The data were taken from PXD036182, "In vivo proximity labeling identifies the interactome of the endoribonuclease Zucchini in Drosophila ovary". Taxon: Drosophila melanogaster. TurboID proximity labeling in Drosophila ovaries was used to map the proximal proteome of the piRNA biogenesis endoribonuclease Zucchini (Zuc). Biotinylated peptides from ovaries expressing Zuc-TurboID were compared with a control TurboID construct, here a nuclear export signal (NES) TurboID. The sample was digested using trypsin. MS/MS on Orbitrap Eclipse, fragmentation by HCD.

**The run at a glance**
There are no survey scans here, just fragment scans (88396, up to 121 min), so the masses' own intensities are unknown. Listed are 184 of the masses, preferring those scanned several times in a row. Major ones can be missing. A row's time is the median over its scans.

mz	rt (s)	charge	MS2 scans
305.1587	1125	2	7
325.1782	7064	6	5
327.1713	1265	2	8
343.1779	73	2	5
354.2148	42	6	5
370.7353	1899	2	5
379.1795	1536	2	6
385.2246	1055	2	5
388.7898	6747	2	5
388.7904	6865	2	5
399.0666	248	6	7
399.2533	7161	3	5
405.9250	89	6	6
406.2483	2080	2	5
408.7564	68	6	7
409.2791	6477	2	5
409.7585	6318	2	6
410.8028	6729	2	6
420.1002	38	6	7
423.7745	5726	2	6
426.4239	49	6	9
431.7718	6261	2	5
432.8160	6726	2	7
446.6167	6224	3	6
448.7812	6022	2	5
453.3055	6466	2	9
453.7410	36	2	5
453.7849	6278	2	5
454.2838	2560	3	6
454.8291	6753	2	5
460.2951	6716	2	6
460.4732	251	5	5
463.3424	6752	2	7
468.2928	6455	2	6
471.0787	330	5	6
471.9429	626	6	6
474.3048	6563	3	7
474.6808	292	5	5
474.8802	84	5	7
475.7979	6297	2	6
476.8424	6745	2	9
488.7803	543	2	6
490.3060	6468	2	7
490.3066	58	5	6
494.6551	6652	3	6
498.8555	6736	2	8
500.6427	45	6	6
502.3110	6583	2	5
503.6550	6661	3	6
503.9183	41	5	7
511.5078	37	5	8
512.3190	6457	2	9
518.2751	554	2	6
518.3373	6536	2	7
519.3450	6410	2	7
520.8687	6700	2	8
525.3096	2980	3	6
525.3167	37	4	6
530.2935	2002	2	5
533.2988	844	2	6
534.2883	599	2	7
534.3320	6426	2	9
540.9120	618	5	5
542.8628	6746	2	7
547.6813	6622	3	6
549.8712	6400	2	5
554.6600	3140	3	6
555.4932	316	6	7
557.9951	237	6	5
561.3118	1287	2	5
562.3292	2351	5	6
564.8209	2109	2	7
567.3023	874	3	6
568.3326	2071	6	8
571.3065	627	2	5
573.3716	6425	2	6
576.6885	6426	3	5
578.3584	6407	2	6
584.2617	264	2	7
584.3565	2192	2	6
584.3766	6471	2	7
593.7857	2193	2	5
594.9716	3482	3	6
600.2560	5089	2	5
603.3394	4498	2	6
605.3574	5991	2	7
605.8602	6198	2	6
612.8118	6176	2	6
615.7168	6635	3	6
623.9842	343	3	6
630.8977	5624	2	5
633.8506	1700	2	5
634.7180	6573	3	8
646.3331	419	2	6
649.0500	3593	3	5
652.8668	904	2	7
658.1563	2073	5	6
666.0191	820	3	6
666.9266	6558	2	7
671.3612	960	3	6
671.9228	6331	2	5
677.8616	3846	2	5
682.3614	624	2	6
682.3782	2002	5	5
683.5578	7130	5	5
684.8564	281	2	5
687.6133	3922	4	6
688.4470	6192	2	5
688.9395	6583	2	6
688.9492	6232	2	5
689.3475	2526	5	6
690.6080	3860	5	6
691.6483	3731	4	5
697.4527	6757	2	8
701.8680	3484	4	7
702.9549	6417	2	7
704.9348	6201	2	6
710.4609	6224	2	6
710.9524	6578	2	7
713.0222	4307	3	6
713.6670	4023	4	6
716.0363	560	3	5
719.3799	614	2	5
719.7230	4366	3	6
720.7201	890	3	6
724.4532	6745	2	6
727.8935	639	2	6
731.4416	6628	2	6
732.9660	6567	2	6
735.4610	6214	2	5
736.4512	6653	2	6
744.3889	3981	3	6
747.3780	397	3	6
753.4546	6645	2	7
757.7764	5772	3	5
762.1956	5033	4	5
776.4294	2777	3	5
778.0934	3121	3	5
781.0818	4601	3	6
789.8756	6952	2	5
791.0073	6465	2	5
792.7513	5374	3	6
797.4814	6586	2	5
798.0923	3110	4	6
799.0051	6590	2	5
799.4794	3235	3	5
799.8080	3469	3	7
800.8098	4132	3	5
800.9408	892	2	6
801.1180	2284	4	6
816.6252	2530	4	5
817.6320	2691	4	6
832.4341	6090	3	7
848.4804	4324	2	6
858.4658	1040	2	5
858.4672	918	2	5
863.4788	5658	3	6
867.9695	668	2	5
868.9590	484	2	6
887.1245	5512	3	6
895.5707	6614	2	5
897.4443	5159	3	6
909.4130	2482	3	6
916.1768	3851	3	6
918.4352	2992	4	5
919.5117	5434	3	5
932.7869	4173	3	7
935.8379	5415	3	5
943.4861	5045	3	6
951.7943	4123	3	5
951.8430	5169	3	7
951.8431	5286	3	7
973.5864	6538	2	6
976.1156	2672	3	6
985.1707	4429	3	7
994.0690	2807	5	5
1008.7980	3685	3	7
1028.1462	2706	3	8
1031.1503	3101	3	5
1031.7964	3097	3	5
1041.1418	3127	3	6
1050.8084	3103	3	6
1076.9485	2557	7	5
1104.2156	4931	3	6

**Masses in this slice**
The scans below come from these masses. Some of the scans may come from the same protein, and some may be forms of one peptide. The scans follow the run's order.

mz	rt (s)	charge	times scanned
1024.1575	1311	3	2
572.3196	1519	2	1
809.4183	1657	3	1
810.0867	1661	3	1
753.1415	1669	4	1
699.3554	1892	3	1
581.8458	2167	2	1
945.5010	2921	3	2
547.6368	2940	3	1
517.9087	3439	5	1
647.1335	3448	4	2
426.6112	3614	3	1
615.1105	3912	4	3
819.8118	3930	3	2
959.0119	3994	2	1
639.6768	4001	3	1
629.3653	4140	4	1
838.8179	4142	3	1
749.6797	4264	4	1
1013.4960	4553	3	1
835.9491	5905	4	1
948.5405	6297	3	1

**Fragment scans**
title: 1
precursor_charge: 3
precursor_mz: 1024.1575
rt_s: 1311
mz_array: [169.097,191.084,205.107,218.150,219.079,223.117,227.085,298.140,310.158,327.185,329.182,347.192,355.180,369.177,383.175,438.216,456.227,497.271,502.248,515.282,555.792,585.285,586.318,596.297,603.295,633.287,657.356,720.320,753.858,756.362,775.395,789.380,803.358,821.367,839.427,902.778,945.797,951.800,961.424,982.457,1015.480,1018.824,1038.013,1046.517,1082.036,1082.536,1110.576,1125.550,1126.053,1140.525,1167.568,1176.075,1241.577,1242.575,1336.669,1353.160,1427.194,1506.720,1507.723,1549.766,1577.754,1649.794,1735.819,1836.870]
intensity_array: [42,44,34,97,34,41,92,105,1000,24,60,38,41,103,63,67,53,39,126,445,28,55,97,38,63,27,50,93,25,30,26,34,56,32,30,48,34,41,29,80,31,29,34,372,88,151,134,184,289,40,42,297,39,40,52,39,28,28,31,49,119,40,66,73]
Peaks accounted for: 169.10 is int. AP; 191.08 is a2; 218.15 is y2; 219.08 is b2; 298.14 is int. PAE; 329.18 is y7^2+; 347.19 is y3; 369.18 is int. APAE; 438.22 is int. K[Biotin]T-H2O; 456.23 is int. K[Biotin]T; 497.27 is y5-H2O; 502.25 is int. FK[Biotin]; 515.28 is y5; 555.79 is y12^2+; 585.29 is int. FK[Biotin]T-H2O; 586.32 is y6; 603.30 is int. FK[Biotin]T; 633.29 is int. MFK[Biotin]; 657.36 is y7; 720.32 is b4; 775.40 is y16^2+; 803.36 is b5-H2O; 821.37 is b5; 839.43 is y17^2+; 961.42 is b7-H2O; 1038.01 is y21-NH3^2+; 1046.52 is y21^2+; 1082.04 is y22^2+; 1082.54 is y22^2+ isotope; 1110.58 is y12; 1125.55 is y23^2+; 1126.05 is y23^2+ isotope; 1167.57 is y24-NH3^2+; 1176.08 is y24^2+; 1336.67 is y14; 1353.16 is y25^2+
Candidate sequences: {"SMFK[Biotin]TSAPSTEQGRPEPPTSAAAPAEAK": "good, 90%"}
From: Eukaryotic translation initiation factor 4E1 (eIF4E1, P48598)

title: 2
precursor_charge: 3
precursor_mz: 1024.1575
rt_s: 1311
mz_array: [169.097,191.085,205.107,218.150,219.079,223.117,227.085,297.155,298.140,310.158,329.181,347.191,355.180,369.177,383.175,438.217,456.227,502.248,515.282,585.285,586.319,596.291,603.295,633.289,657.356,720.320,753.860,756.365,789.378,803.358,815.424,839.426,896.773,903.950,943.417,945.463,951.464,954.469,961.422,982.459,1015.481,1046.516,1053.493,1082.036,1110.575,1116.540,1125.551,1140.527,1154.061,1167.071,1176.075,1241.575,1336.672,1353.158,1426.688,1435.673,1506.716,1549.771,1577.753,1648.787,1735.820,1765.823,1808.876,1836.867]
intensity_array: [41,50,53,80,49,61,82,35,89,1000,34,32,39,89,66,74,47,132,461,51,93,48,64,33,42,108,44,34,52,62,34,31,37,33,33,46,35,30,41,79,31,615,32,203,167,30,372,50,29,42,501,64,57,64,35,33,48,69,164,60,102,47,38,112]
Same precursor as scan 1 and at about the same time. Shared peaks include scan 1's y12, y14, y17^2+, y21^2+, y22^2+, y23^2+, y24^2+ and y25^2+.
Peaks accounted for: 169.10 is int. AP; 191.09 is a2; 218.15 is y2; 219.08 is b2; 298.14 is int. PAE; 329.18 is y7^2+; 347.19 is y3; 369.18 is int. APAE; 438.22 is int. K[Biotin]T-H2O; 456.23 is int. K[Biotin]T; 502.25 is int. FK[Biotin]; 515.28 is y5; 585.29 is int. FK[Biotin]T-H2O; 586.32 is y6; 603.30 is int. FK[Biotin]T; 633.29 is int. MFK[Biotin]; 657.36 is y7; 720.32 is b4; 803.36 is b5-H2O; 815.42 is y9; 839.43 is y17^2+; 903.95 is y18^2+; 945.46 is y19-H2O^2+; 951.46 is y26^3+; 954.47 is y19^2+; 961.42 is b7-H2O; 1046.52 is y21^2+; 1082.04 is y22^2+; 1110.58 is y12; 1116.54 is y23-H2O^2+; 1125.55 is y23^2+; 1167.07 is y24-H2O^2+; 1176.08 is y24^2+; 1336.67 is y14; 1353.16 is y25^2+; 1426.69 is y26^2+
Candidate sequences: {"SMFK[Biotin]TSAPSTEQGRPEPPTSAAAPAEAK": "good, 90%"}
From: Eukaryotic translation initiation factor 4E1 (eIF4E1, P48598)

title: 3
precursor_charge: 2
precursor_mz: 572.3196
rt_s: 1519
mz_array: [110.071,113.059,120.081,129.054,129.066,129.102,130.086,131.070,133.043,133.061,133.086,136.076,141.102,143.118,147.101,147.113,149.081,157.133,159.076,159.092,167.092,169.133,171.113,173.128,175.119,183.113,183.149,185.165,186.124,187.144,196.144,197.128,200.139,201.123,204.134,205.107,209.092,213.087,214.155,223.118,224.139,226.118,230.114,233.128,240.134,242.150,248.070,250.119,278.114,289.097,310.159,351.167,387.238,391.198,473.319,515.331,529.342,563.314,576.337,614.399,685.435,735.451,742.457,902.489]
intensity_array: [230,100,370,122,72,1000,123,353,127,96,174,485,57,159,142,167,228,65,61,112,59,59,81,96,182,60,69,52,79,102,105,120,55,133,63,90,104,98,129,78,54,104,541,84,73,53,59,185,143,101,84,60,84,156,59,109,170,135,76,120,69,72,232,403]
Peaks accounted for: 133.04 is immonium C(cam); 175.12 is y1; 214.16 is a2; 224.14 is b2-H2O; 242.15 is b2; 515.33 is y4; 563.31 is p-H2O^2+; 614.40 is y5; 685.44 is y6; 742.46 is y7; 902.49 is y8
Candidate sequences: {"QIC[Carbamidomethyl]GAVINIR": "firm, 99%"}
From: Eukaryotic translation initiation factor 4E1 (eIF4E1, P48598)

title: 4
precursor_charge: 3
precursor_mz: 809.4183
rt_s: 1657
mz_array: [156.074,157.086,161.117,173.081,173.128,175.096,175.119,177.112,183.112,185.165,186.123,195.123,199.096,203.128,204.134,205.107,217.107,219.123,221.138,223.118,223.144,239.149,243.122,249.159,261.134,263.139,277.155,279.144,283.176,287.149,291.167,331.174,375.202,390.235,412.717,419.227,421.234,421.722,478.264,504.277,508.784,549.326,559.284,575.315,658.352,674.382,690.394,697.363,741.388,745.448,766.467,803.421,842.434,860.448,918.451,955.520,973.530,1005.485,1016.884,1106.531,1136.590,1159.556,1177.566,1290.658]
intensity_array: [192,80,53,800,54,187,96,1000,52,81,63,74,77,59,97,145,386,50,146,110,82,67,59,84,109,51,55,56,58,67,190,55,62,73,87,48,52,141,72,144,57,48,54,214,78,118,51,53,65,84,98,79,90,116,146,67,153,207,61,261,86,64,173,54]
Peaks accounted for: 186.12 is y2-H2O; 204.13 is y2; 291.17 is y3; 390.24 is y4; 421.72 is b9-H2O^2+; 478.26 is b10-H2O^2+; 504.28 is y5; 575.32 is y6; 658.35 is b7; 674.38 is y7; 741.39 is b8-H2O; 803.42 is y8; 842.43 is b9-H2O; 860.45 is b9; 918.45 is y9; 955.52 is b10-H2O; 973.53 is b10; 1005.49 is y10; 1106.53 is y11; 1136.59 is b11; 1159.56 is y12-H2O; 1177.57 is y12; 1290.66 is y13
Candidate sequences: {"TTKAGAQTTIYLATSN[Deamidated]EVANVSGK": "firm, 99%"}
From: LD11952p (CG7675-RB, D0IQ98)

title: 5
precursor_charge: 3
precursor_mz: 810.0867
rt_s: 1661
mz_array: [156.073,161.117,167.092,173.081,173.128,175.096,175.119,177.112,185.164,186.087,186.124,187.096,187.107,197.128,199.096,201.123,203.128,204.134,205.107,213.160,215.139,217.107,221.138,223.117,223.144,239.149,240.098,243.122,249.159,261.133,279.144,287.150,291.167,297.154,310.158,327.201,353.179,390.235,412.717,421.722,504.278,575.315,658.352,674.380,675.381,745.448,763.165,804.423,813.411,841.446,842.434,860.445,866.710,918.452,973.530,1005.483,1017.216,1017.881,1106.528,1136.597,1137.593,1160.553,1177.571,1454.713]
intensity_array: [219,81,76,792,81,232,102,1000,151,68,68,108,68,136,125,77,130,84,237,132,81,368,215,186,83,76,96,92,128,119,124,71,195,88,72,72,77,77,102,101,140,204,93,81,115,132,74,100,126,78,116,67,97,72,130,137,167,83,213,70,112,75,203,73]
Peaks accounted for: 186.12 is y2-H2O; 187.11 is y2-NH3; 204.13 is y2; 291.17 is y3; 390.24 is y4; 421.72 is b9-H2O^2+; 504.28 is y5; 575.32 is y6; 658.35 is b7; 674.38 is y7; 675.38 is y7 isotope; 842.43 is b9-H2O; 860.45 is b9; 918.45 is y9; 973.53 is b10; 1005.48 is y10; 1106.53 is y11; 1136.60 is b11; 1137.59 is b11 isotope; 1160.55 is y12-NH3; 1177.57 is y12
Candidate sequences: {"TTKAGAQTTIYLATSN[Deamidated]EVANVSGK at M+2": "good, 90%"}
From: LD11952p (CG7675-RB, D0IQ98)

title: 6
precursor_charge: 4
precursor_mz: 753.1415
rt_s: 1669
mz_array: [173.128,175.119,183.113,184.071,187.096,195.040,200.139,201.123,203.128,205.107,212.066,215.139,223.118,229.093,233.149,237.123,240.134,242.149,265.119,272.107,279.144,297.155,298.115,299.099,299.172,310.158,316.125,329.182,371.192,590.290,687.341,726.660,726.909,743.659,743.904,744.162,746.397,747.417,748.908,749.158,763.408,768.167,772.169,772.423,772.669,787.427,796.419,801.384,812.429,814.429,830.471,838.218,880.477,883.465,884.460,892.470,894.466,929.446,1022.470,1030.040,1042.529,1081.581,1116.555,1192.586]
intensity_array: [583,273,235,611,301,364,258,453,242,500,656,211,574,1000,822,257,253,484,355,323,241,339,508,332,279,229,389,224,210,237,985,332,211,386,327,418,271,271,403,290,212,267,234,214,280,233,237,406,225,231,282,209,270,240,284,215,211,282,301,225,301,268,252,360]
Peaks accounted for: 212.07 is b2-NH3; 215.14 is y2-H2O; 229.09 is b2; 233.15 is y2; 298.12 is b3-H2O; 299.10 is b3-NH3; 316.13 is b3; 329.18 is int. SLQ; 883.47 is y16-H2O^2+; 892.47 is y16^2+; 1081.58 is y10
Candidate sequences: {"NNSLQYQLHKDTMVKQGSNVKSIYTL": "tentative, 60%"}
From: Eukaryotic translation initiation factor 4E1 (eIF4E1, P48598), if the peptide is right

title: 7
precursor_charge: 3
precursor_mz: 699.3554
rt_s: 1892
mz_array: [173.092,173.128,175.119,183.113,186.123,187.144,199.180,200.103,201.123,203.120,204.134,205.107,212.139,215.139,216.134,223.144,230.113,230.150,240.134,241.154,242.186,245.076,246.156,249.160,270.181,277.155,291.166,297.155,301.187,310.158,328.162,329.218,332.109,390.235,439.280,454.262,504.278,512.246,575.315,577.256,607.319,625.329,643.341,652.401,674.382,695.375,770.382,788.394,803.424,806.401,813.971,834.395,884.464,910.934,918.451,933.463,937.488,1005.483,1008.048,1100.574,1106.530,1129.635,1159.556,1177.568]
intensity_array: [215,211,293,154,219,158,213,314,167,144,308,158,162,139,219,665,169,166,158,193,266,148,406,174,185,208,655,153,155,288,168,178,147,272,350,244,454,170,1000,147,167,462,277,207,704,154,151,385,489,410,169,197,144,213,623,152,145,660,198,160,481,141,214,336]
Relative to scan 4, the neutral mass is about 330.19 Da lighter. Shared peaks include that scan's y5, y6, y7, y8, y9, y10, y11 and y12. Shifted by that mass: scan 4's b7 to 328.16 (b4 here), b10 to 643.34 (b7 here), b11 to 806.40 (b8 here).
Peaks accounted for: 173.09 is int. AT; 186.12 is y2-H2O; 187.14 is int. TI-CO; 200.10 is b3; 204.13 is y2; 215.14 is int. TI; 230.11 is int. QT; 245.08 is int. N[Deamidated]E; 249.16 is int. IY-CO; 277.16 is int. IY; 291.17 is y3; 328.16 is b4; 332.11 is int. SN[Deamidated]E; 390.24 is y4; 504.28 is y5; 512.25 is b6-H2O; 575.32 is y6; 625.33 is b7-H2O; 643.34 is b7; 674.38 is y7; 788.39 is b8-H2O; 803.42 is y8; 806.40 is b8; 918.45 is y9; 1005.48 is y10; 1106.53 is y11; 1159.56 is y12-H2O; 1177.57 is y12
Candidate sequences: {"AGAQTTIYLATSN[Deamidated]EVANVSGK": "firm, 99%"}
From: LD11952p (CG7675-RB, D0IQ98)

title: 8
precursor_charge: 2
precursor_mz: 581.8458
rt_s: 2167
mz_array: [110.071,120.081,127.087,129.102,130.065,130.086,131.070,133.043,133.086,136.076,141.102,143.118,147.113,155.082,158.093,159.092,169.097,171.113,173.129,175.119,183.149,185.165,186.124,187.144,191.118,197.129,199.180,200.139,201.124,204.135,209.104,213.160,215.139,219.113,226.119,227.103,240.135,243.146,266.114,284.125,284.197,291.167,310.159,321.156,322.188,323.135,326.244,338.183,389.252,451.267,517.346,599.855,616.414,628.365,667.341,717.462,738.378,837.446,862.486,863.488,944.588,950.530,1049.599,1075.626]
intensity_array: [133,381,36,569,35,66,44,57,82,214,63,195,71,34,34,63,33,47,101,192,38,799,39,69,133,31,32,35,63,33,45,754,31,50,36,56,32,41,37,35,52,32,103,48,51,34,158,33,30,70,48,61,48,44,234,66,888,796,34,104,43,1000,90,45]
Peaks accounted for: 136.08 is immonium Y; 143.12 is int. VA-CO; 158.09 is y1-NH3; 171.11 is int. VA; 175.12 is y1; 185.17 is a2; 213.16 is b2; 284.20 is int. IVA; 321.16 is y2-NH3; 326.24 is b3; 338.18 is y2; 451.27 is y3; 667.34 is y5; 738.38 is y6; 837.45 is y7; 950.53 is y8; 1049.60 is y9
Candidate sequences: {"IVIVASELYR": "firm, 99%"}
From: LD11952p (CG7675-RB, D0IQ98)

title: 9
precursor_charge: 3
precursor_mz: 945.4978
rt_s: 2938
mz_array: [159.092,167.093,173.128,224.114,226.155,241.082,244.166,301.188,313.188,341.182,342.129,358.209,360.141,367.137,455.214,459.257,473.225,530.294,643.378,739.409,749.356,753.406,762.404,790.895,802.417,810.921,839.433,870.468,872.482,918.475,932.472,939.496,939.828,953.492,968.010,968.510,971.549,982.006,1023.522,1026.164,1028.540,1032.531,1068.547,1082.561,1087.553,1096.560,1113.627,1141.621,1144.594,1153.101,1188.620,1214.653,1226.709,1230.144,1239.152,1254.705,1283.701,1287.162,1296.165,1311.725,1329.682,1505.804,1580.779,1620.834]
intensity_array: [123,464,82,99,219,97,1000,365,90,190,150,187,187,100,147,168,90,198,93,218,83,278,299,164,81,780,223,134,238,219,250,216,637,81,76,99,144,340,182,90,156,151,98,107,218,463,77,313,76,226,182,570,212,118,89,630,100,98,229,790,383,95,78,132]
Peaks accounted for: 226.16 is y2-H2O; 244.17 is y2; 313.19 is y6-H2O^2+; 341.18 is y3-NH3; 358.21 is y3; 459.26 is y4; 530.29 is y5; 643.38 is y6; 790.90 is b14^2+; 872.48 is y17^2+; 939.50 is p-H2O^3+; 939.83 is p-NH3^3+; 1087.55 is b21-H2O^2+; 1096.56 is b21^2+; 1141.62 is y12; 1144.59 is b22-NH3^2+; 1153.10 is b22^2+; 1188.62 is b23^2+; 1230.14 is b24-H2O^2+; 1239.15 is b24^2+; 1254.71 is y13; 1287.16 is b25-H2O^2+; 1296.17 is b25^2+; 1580.78 is b14
Candidate sequences: {"SFDAQVQVSEGLYRIGGGVN[Deamidated]LLATNPK": "fair, 70%"}
From: Uncharacterized protein, isoform C (Dmel\CG12213, A8JQY2), if the peptide is right

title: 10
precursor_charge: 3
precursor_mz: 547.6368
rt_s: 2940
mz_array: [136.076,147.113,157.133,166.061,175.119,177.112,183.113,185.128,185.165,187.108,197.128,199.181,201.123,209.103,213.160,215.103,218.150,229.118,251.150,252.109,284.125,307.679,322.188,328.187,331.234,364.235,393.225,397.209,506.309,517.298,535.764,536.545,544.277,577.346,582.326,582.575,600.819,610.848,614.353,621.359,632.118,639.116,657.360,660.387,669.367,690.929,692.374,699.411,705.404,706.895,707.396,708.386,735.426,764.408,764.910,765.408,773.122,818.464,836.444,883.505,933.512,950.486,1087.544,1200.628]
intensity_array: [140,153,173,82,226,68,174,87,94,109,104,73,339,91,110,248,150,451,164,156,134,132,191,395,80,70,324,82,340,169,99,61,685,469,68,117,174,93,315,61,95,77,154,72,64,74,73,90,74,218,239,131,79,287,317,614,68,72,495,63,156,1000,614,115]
Peaks accounted for: 157.13 is int. AL-CO; 175.12 is y1; 185.13 is int. AL; 185.17 is int. VL-CO; 187.11 is int. DV-CO; 201.12 is a2; 213.16 is int. VL; 215.10 is int. DV; 229.12 is b2; 251.15 is int. IH; 252.11 is int. HN; 322.19 is y2; 328.19 is b3; 364.24 is int. LIH; 393.23 is y3; 506.31 is y4; 535.76 is y10-NH3^2+; 544.28 is y10^2+; 577.35 is y5; 600.82 is y11^2+; 657.36 is y12^2+; 706.90 is y13^2+; 707.40 is y13^2+ isotope; 708.39 is y6; 764.41 is y14^2+; 764.91 is y14^2+ isotope; 765.41 is y7; 836.44 is y8; 933.51 is b9; 950.49 is y9; 1087.54 is y10; 1200.63 is y11
Candidate sequences: {"IDVLIHNAGMALAFR": "firm, 99%"}
From: LD11952p (CG7675-RB, D0IQ98)

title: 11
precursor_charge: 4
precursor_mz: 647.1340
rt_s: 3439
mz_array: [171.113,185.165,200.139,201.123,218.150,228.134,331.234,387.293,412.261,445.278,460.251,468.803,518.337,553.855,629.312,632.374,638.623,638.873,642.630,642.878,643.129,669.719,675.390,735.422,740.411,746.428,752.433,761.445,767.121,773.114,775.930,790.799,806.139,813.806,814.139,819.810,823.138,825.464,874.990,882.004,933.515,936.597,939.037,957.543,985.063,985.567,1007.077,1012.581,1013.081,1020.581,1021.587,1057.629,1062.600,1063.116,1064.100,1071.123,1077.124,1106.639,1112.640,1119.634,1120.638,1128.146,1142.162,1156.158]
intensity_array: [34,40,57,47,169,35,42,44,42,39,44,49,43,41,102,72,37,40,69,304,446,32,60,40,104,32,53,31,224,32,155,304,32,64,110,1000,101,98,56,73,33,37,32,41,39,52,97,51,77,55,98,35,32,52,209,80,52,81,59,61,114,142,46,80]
Peaks accounted for: 171.11 is int. VA; 200.14 is y2-H2O; 201.12 is y2-NH3; 218.15 is y2; 228.13 is b5^2+; 331.23 is y3; 412.26 is b8^2+; 445.28 is y4; 468.80 is b9^2+; 518.34 is b10^2+; 553.86 is b11^2+; 632.37 is y11^2+; 642.63 is p-H2O^4+; 642.88 is p-NH3^4+; 643.13 is p-NH3^4+ isotope; 740.41 is y13^2+; 752.43 is b21^3+; 767.12 is y21^3+; 775.93 is y14^2+; 790.80 is y22^3+; 813.81 is b23^3+; 814.14 is b23^3+ isotope; 819.81 is y23^3+; 825.46 is y15^2+; 882.00 is y16^2+; 936.60 is b9; 1012.58 is b19-H2O^2+; 1013.08 is b19-NH3^2+; 1021.59 is b19^2+; 1057.63 is y19-NH3^2+; 1071.12 is b20^2+; 1119.63 is b21-NH3^2+; 1128.15 is b21^2+
Candidate sequences: {"KSAPARIVIVASELYRLSSVNLAK": "firm, 99%"}
From: LD11952p (CG7675-RB, D0IQ98)

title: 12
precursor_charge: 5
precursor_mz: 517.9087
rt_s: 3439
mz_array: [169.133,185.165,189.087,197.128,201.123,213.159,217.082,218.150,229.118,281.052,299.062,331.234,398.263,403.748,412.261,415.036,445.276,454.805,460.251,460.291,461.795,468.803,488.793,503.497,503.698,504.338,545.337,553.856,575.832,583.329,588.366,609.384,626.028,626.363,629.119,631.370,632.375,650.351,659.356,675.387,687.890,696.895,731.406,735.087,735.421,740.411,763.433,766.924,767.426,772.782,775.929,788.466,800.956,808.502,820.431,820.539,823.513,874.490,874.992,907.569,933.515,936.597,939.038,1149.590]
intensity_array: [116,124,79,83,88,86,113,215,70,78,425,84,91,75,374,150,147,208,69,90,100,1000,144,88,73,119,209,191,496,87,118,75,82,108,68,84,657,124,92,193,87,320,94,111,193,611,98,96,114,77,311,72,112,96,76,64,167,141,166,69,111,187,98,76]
Same neutral mass as scan 11, at another charge and at about the same time. Shared peaks include that scan's b9^2+, b11^2+, y2, y3, y4, y11^2+, y13^2+ and y14^2+.
Peaks accounted for: 185.17 is int. IV-CO; 189.09 is int. SE-CO; 201.12 is y2-NH3; 213.16 is int. IV; 217.08 is int. SE; 218.15 is y2; 331.23 is y3; 403.75 is b8-NH3^2+; 412.26 is b8^2+; 445.28 is y4; 460.29 is b9-NH3^2+; 468.80 is b9^2+; 545.34 is b11-NH3^2+; 553.86 is b11^2+; 575.83 is y10^2+; 588.37 is b12-H2O^2+; 631.37 is y6; 632.38 is y11^2+; 687.89 is y12-H2O^2+; 696.90 is y12^2+; 731.41 is y13-H2O^2+; 740.41 is y13^2+; 766.92 is y14-H2O^2+; 767.43 is y14-H2O^2+ isotope; 775.93 is y14^2+; 823.51 is b8; 936.60 is b9
Candidate sequences: {"KSAPARIVIVASELYRLSSVNLAK": "good, 90%"}
From: LD11952p (CG7675-RB, D0IQ98)

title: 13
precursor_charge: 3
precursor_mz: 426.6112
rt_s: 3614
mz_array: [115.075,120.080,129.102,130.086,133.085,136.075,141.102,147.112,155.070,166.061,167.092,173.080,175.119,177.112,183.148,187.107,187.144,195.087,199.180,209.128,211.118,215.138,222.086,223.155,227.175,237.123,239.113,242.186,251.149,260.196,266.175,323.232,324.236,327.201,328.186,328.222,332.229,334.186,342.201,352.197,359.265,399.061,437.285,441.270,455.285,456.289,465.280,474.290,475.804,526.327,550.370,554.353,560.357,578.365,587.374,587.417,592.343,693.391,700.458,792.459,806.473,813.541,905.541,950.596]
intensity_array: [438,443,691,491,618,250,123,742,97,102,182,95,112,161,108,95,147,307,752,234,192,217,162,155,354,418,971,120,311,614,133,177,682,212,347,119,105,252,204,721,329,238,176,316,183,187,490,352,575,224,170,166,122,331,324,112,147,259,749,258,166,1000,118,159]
Peaks accounted for: 129.10 is y1-H2O; 130.09 is y1-NH3; 147.11 is y1; 199.18 is a2; 227.18 is b2; 242.19 is y2-H2O; 260.20 is y2; 328.19 is int. IDV; 328.22 is b3; 334.19 is int. LTH-H2O; 342.20 is int. LID; 352.20 is int. LTH; 359.27 is y3; 437.29 is a4; 441.27 is int. LIDV; 455.29 is int. LLID; 465.28 is b4; 474.29 is y4; 475.80 is y8^2+; 526.33 is y9^2+; 550.37 is a5; 560.36 is b5-H2O; 578.37 is b5; 587.37 is y5; 700.46 is y6; 813.54 is y7; 950.60 is y8
Candidate sequences: {"LLTHLLIDVLK": "good, 95%"}
From: LD11952p (CG7675-RB, D0IQ98)

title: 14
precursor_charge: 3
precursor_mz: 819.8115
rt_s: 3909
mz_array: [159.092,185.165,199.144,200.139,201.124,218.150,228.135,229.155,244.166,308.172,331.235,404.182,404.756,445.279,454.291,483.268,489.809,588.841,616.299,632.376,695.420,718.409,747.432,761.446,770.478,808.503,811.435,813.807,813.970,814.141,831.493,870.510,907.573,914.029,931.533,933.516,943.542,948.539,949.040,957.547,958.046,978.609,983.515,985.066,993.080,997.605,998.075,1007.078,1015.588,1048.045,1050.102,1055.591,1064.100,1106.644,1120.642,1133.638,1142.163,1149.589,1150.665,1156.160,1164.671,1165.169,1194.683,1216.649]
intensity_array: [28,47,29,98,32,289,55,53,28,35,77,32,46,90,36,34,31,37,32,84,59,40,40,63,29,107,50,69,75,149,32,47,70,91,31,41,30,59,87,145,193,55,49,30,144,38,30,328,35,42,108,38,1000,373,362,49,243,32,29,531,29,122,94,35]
Compared with scan 11, this peptide measures about 128.09 Da lighter. The peaks in common include scan 11's y2, y3, y4 and y11^2+. Shifted by that mass, divided by the ion's charge: scan 11's b9 to 808.50 (b8 here), b9^2+ to 404.76 (b8^2+ here), b10^2+ to 454.29 (b9^2+ here), b11^2+ to 489.81 (b10^2+ here), b19^2+ to 957.55 (b18^2+ here).
Peaks accounted for: 200.14 is y2-H2O; 201.12 is y2-NH3; 218.15 is y2; 228.14 is a3; 331.24 is y3; 404.76 is b8^2+; 445.28 is y4; 454.29 is b9^2+; 483.27 is b5; 489.81 is b10^2+; 588.84 is b12-H2O^2+; 632.38 is y11^2+; 695.42 is b7; 718.41 is y7; 808.50 is b8; 813.81 is p-H2O^3+; 813.97 is b15^2+; 814.14 is p-NH3^3+; 831.49 is y8; 870.51 is b16^2+; 907.57 is b9; 914.03 is b17^2+; 931.53 is y17^2+; 948.54 is b18-H2O^2+; 949.04 is b18-NH3^2+; 957.55 is b18^2+; 958.05 is b18^2+ isotope; 978.61 is b10; 998.08 is b19-H2O^2+; 1007.08 is b19^2+; 1055.59 is b20-NH3^2+; 1064.10 is b20^2+; 1120.64 is b21^2+; 1133.64 is y10-NH3; 1150.67 is y10; 1156.16 is b22^2+; 1194.68 is b12
Candidate sequences: {"SAPARIVIVASELYRLSSVNLAK": "firm, 99%"}
From: LD11952p (CG7675-RB, D0IQ98)

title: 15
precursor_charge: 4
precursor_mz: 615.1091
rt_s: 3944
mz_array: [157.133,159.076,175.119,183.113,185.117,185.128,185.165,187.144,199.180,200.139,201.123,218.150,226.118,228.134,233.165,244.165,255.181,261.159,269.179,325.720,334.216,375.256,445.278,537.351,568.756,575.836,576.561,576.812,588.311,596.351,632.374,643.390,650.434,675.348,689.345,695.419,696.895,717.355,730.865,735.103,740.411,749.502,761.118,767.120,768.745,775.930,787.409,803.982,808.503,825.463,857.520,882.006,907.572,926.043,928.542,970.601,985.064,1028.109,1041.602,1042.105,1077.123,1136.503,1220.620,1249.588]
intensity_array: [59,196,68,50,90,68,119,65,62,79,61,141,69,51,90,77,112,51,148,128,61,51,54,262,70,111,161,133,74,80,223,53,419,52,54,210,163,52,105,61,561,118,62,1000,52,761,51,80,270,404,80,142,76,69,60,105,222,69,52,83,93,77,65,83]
The same neutral mass as scan 14, at another charge. The peaks in common include that scan's b7, b8, b9, y2, y4 and y11^2+.
Peaks accounted for: 157.13 is int. LA-CO; 159.08 is b2; 185.13 is int. LA; 200.14 is y2-H2O; 201.12 is y2-NH3; 218.15 is y2; 228.13 is a3; 445.28 is y4; 537.35 is int. PARIV; 575.84 is y10^2+; 596.35 is b6; 632.37 is y11^2+; 650.43 is int. PARIVI; 695.42 is b7; 696.90 is y12^2+; 740.41 is y13^2+; 767.12 is y21^3+; 775.93 is y14^2+; 808.50 is b8; 825.46 is y15^2+; 882.01 is y16^2+; 907.57 is b9
Candidate sequences: {"SAPARIVIVASELYRLSSVNLAK": "firm, 99%"}
From: LD11952p (CG7675-RB, D0IQ98)

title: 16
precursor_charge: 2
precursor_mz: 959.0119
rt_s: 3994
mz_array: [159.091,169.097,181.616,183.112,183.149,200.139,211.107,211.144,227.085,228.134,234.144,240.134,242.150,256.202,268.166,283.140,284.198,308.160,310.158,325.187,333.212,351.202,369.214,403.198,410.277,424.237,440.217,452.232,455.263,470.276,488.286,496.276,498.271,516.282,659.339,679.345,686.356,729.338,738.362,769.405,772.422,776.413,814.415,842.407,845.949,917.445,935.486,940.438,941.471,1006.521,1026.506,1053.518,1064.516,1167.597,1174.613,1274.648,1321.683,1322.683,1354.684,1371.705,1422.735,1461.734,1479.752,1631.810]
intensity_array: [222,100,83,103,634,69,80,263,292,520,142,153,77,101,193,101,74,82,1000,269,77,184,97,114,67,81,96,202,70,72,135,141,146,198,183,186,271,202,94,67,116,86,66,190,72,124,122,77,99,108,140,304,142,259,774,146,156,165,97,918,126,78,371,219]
Peaks accounted for: 200.14 is a2; 211.11 is b2-NH3; 228.13 is b2; 234.14 is y2; 240.13 is int. PAA; 268.17 is int. PIG; 308.16 is b3-NH3; 325.19 is b3; 333.21 is y3; 369.21 is int. PIGT; 403.20 is int. GTFP; 440.22 is int. YLY; 496.28 is y4; 516.28 is int. PIGTF; 659.34 is y5; 679.35 is int. PAAYLY; 772.42 is y6; 935.49 is y7; 1006.52 is y8; 1174.61 is y10; 1321.68 is y11; 1322.68 is y11 isotope; 1422.74 is y12; 1461.73 is y13-H2O; 1479.75 is y13
Candidate sequences: {"LNPIGTFPAAYLYYVSK": "firm, 99%"}
From: LD11952p (CG7675-RB, D0IQ98)

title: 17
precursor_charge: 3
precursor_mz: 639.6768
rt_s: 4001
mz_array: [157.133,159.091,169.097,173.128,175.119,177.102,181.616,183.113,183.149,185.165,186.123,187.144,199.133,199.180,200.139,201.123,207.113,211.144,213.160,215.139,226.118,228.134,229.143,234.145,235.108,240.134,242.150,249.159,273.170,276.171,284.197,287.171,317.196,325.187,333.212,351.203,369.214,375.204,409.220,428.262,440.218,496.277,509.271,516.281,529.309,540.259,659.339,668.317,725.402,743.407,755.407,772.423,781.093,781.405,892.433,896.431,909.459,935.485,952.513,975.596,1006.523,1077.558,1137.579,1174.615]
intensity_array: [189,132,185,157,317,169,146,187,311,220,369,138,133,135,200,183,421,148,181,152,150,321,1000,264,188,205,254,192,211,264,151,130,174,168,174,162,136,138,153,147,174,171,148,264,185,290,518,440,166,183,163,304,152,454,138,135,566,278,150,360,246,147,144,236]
The same neutral mass as scan 16, at another charge and at about the same time. Recurring here: scan 16's y2, y3, y4, y5, y6, y7, y8 and y10.
Peaks accounted for: 200.14 is a2; 228.13 is b2; 234.15 is y2; 240.13 is int. PAA; 325.19 is b3; 333.21 is y3; 369.21 is int. PIGT; 440.22 is int. YLY; 496.28 is y4; 516.28 is int. PIGTF; 659.34 is y5; 725.40 is b7-H2O; 743.41 is b7; 772.42 is y6; 935.49 is y7; 1006.52 is y8; 1077.56 is y9; 1174.62 is y10
Candidate sequences: {"LNPIGTFPAAYLYYVSK": "firm, 99%"}
From: LD11952p (CG7675-RB, D0IQ98)

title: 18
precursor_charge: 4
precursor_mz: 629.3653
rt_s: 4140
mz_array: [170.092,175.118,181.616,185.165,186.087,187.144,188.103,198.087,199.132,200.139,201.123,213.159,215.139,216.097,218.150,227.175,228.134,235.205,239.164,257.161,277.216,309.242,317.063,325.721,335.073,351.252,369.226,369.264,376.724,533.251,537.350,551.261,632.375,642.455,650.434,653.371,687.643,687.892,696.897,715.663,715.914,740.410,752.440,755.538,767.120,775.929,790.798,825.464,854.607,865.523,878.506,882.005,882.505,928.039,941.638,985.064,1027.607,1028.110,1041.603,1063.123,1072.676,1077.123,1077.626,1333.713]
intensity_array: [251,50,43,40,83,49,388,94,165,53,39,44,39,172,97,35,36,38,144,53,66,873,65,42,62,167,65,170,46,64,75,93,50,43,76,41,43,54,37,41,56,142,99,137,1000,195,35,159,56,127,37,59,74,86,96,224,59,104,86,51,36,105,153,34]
Peaks accounted for: 188.10 is a2; 198.09 is b2-H2O; 200.14 is y2-H2O; 201.12 is y2-NH3; 216.10 is b2; 218.15 is y2; 376.72 is b7^2+; 537.35 is int. PARIV; 632.38 is y11^2+; 650.43 is int. PARIVI; 653.37 is b6; 687.89 is y12-H2O^2+; 696.90 is y12^2+; 740.41 is y13^2+; 752.44 is b7; 767.12 is y21^3+; 775.93 is y14^2+; 790.80 is y22^3+; 825.46 is y15^2+; 865.52 is b8; 882.01 is y16^2+; 882.51 is y16^2+ isotope
Candidate sequences: {"[Carbamidomethyl]-SAPARIVIVASELYRLSSVNLAK": "speculative, 35%"}
From: LD11952p (CG7675-RB, D0IQ98), if the peptide is right

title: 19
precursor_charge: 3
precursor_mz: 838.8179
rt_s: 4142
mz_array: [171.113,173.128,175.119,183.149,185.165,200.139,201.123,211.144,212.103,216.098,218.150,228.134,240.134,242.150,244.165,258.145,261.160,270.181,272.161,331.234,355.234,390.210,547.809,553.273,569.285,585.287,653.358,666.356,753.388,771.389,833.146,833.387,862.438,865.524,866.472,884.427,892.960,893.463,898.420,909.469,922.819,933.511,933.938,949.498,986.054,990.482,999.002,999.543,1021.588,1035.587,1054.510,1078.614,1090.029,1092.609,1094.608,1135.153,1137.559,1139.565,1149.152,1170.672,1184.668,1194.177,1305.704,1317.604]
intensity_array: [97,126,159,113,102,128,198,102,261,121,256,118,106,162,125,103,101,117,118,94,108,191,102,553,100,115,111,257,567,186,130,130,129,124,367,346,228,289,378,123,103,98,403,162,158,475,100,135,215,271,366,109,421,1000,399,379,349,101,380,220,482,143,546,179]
Peaks accounted for: 200.14 is y2-H2O; 201.12 is y2-NH3; 216.10 is b2; 218.15 is y2; 240.13 is int. APA; 258.15 is int. VAS; 331.23 is y3; 833.15 is p-NH3^3+; 865.52 is b8; 986.05 is b18^2+; 1035.59 is b19^2+; 1092.61 is b20^2+; 1149.15 is b21^2+; 1184.67 is b22^2+
Candidate sequences: {"[Carbamidomethyl]-SAPARIVIVASELYRLSSVNLAK": "speculative, 30%"}
From: LD11952p (CG7675-RB, D0IQ98), if the peptide is right

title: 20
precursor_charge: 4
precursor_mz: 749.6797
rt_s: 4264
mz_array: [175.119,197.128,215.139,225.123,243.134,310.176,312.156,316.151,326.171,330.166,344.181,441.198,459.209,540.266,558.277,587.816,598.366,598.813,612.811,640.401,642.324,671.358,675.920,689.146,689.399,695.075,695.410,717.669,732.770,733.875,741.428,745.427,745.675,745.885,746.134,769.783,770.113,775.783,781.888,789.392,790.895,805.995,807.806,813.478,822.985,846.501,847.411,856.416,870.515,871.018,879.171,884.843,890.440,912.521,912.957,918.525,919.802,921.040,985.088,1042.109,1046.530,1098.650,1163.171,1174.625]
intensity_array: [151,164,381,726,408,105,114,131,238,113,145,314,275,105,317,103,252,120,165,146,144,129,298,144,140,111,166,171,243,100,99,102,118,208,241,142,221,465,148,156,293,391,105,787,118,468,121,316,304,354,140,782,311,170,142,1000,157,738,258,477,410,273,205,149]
Peaks accounted for: 175.12 is y1; 197.13 is int. PV; 215.14 is a2; 225.12 is b2-H2O; 243.13 is b2; 312.16 is int. LTD-H2O; 316.15 is int. TDV; 326.17 is b3-H2O; 330.17 is int. LTD; 344.18 is b3; 441.20 is b4-H2O; 459.21 is b4; 540.27 is b5-H2O; 558.28 is b5; 598.37 is y5; 640.40 is y11^2+; 671.36 is b6; 675.92 is y12^2+; 689.15 is y24^4+; 689.40 is y24^4+ isotope; 695.08 is y18^3+; 695.41 is y18^3+ isotope; 732.77 is y19^3+; 745.43 is p-NH3^4+; 745.68 is p-NH3^4+ isotope; 775.78 is y20^3+; 806.00 is y14^2+; 813.48 is y21^3+; 846.50 is y22^3+; 870.52 is y15^2+; 871.02 is y15^2+ isotope; 884.84 is y23^3+; 912.52 is y16-NH3^2+; 918.53 is y24^3+; 921.04 is y16^2+; 985.09 is y17^2+; 1042.11 is y18^2+; 1098.65 is y19^2+; 1163.17 is y20^2+
Candidate sequences: {"[Acetyl]-SLTDVLELNKTELFAKIRNGLPVVQR": "firm, 99%"}
From: Nuclear pore complex protein Nup88 (mbo, Q9GYU8)
Likely also present: ELAAVRTVC[Carbamidomethyl]SHIENMIKGVTFGFQYK (4+), giving 310.18 is y2; 642.32 is y5; 741.43 is b7; 789.39 is y6; 890.44 is y7; 1046.53 is y9; 1174.63 is y10

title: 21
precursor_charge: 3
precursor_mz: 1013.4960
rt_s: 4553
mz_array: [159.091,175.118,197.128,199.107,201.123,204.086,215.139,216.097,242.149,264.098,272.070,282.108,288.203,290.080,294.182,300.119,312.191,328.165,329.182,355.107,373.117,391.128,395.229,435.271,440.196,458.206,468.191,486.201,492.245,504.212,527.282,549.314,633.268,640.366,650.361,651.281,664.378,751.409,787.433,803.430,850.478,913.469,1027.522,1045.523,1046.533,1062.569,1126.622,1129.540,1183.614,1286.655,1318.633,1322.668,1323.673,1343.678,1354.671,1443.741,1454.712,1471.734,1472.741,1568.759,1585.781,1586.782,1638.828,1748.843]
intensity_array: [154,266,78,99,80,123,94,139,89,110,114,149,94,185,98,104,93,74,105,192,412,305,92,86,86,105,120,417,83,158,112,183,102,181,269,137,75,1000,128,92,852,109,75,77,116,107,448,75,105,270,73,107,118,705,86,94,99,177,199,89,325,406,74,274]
Peaks accounted for: 175.12 is y1; 197.13 is int. TI-H2O; 199.11 is int. PT; 201.12 is int. VT; 215.14 is int. TI; 216.10 is int. TN; 272.07 is b2-H2O; 288.20 is y2; 290.08 is b2; 294.18 is int. PTI-H2O; 312.19 is int. PTI; 329.18 is int. ITN; 373.12 is b3-H2O; 391.13 is b3; 435.27 is y3; 486.20 is b4-H2O; 492.25 is int. TNLY; 504.21 is b4; 527.28 is int. PTITN; 549.31 is y4; 633.27 is b5-H2O; 640.37 is int. PTITNL; 650.36 is y5; 651.28 is b5; 751.41 is y6; 850.48 is y7; 1126.62 is y9; 1286.66 is y10; 1343.68 is y11; 1454.71 is y12-NH3; 1471.73 is y12; 1472.74 is y12 isotope; 1568.76 is y13-NH3; 1585.78 is y13; 1586.78 is y13 isotope; 1748.84 is y14
Candidate sequences: {"EC[Carbamidomethyl]TIFPTITNLYNQGC[Carbamidomethyl]LYVTTNFIR": "firm, 99%"}
From: Tetraspanin (Tsp74F, Q7JZI2)

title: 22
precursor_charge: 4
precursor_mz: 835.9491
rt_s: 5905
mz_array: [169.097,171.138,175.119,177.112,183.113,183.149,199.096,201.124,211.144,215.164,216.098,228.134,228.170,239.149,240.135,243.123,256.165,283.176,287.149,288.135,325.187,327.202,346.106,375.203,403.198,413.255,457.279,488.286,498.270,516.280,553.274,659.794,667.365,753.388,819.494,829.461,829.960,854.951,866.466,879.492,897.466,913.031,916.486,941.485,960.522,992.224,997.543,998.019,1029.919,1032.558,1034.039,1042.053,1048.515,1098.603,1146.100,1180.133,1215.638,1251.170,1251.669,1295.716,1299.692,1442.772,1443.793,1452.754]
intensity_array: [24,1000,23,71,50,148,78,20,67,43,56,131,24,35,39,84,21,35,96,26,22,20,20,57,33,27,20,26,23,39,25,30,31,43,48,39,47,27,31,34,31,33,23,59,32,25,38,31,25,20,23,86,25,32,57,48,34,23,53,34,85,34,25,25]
Peaks accounted for: 201.12 is y2-NH3; 228.13 is b2; 325.19 is b3; 829.46 is y14^2+; 829.96 is y14^2+ isotope; 941.49 is b17-NH3^2+; 960.52 is y16^2+; 997.54 is y8; 1042.05 is y17^2+; 1098.60 is y18^2+; 1180.13 is y19^2+; 1215.64 is y20^2+; 1251.17 is y21^2+; 1251.67 is y21^2+ isotope; 1295.72 is y11; 1299.69 is y22^2+; 1442.77 is y12
Candidate sequences: {"LNPIGTFPAAYLYYVSKFANIYFARELAK": "good, 90%"}
From: LD11952p (CG7675-RB, D0IQ98)

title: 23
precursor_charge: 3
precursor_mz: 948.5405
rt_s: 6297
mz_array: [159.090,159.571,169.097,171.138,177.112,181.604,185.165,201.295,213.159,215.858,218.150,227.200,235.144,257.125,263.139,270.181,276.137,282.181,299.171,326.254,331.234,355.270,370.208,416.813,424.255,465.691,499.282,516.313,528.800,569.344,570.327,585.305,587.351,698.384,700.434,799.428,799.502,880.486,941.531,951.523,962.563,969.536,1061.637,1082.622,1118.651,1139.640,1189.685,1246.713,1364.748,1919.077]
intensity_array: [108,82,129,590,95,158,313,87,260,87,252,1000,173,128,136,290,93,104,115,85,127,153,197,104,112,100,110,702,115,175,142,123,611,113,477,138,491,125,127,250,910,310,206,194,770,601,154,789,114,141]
Peaks accounted for: 159.09 is immonium W; 185.17 is a2; 213.16 is b2; 218.15 is y2; 235.14 is int. VY-CO; 257.13 is int. AGQ; 263.14 is int. VY; 270.18 is b3; 299.17 is int. GQI; 331.23 is y3; 370.21 is int. LAGQ; 499.28 is y5-NH3; 516.31 is y5; 569.34 is b5; 570.33 is y6-NH3; 587.35 is y6; 700.43 is y7; 799.50 is y8; 880.49 is b8-H2O; 951.52 is b9-H2O; 962.56 is y9; 969.54 is b9; 1061.64 is y10; 1082.62 is b10; 1118.65 is y11; 1139.64 is b11; 1189.69 is y12; 1246.71 is y13; 1364.75 is b14-H2O
Candidate sequences: {"VLGLWDLTALGVGSTLGAGVYVLAGQIAK at M+1": "firm, 99%"}
From: Uncharacterized protein, isoform F (Dmel\CG7255, Q2PDY3)

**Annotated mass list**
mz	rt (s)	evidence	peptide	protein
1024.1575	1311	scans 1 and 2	SMFK[Biotin]TSAPSTEQGRPEPPTSAAAPAEAK	eIF4E1
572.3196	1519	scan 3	QIC[Carbamidomethyl]GAVINIR	eIF4E1
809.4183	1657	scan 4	TTKAGAQTTIYLATSN[Deamidated]EVANVSGK	LD11952p (D0IQ98)
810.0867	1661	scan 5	TTKAGAQTTIYLATSN[Deamidated]EVANVSGK at M+2	LD11952p (D0IQ98)
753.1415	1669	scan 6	NNSLQYQLHKDTMVKQGSNVKSIYTL (uncertain)	eIF4E1, if the peptide is right
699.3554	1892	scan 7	AGAQTTIYLATSN[Deamidated]EVANVSGK	LD11952p (D0IQ98)
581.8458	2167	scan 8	IVIVASELYR	LD11952p (D0IQ98)
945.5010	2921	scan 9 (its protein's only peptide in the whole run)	SFDAQVQVSEGLYRIGGGVN[Deamidated]LLATNPK (uncertain)	Uncharacterized protein, isoform C (A8JQY2), if the peptide is right (rests on one peptide)
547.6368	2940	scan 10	IDVLIHNAGMALAFR	LD11952p (D0IQ98)
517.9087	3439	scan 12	KSAPARIVIVASELYRLSSVNLAK	LD11952p (D0IQ98)
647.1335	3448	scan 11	KSAPARIVIVASELYRLSSVNLAK	LD11952p (D0IQ98)
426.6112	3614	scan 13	LLTHLLIDVLK	LD11952p (D0IQ98)
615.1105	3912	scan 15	SAPARIVIVASELYRLSSVNLAK	LD11952p (D0IQ98)
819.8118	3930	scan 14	SAPARIVIVASELYRLSSVNLAK	LD11952p (D0IQ98)
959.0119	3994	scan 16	LNPIGTFPAAYLYYVSK	LD11952p (D0IQ98)
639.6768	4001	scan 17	LNPIGTFPAAYLYYVSK	LD11952p (D0IQ98)
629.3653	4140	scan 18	[Carbamidomethyl]-SAPARIVIVASELYRLSSVNLAK (only a guess)	LD11952p (D0IQ98), if the peptide is right
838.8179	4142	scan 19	[Carbamidomethyl]-SAPARIVIVASELYRLSSVNLAK (only a guess)	LD11952p (D0IQ98), if the peptide is right
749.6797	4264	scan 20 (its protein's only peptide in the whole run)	[Acetyl]-SLTDVLELNKTELFAKIRNGLPVVQR	mbo (rests on one peptide)
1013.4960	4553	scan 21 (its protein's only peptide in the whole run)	EC[Carbamidomethyl]TIFPTITNLYNQGC[Carbamidomethyl]LYVTTNFIR	Tsp74F (rests on one peptide)
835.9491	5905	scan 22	LNPIGTFPAAYLYYVSKFANIYFARELAK	LD11952p (D0IQ98)
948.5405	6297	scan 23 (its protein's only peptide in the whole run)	VLGLWDLTALGVGSTLGAGVYVLAGQIAK at M+1	Uncharacterized protein, isoform F (Q2PDY3) (rests on one peptide)

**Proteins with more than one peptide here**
- Scans 1, 2 and 3: 2 peptides of Eukaryotic translation initiation factor 4E1 (eIF4E1, P48598). These scans cover residues 16-43 and 190-199 of its 259 residues. Scan 6 may belong here too.
- Scans 4, 5, 7, 8, 10, 11, 12, 13, 14, 15, 16, 17 and 22: 9 peptides of LD11952p (CG7675-RB, D0IQ98). These scans cover residues 166-180, 201-264 and 307-330 of its 370 residues. Scans 18 and 19 may belong here too.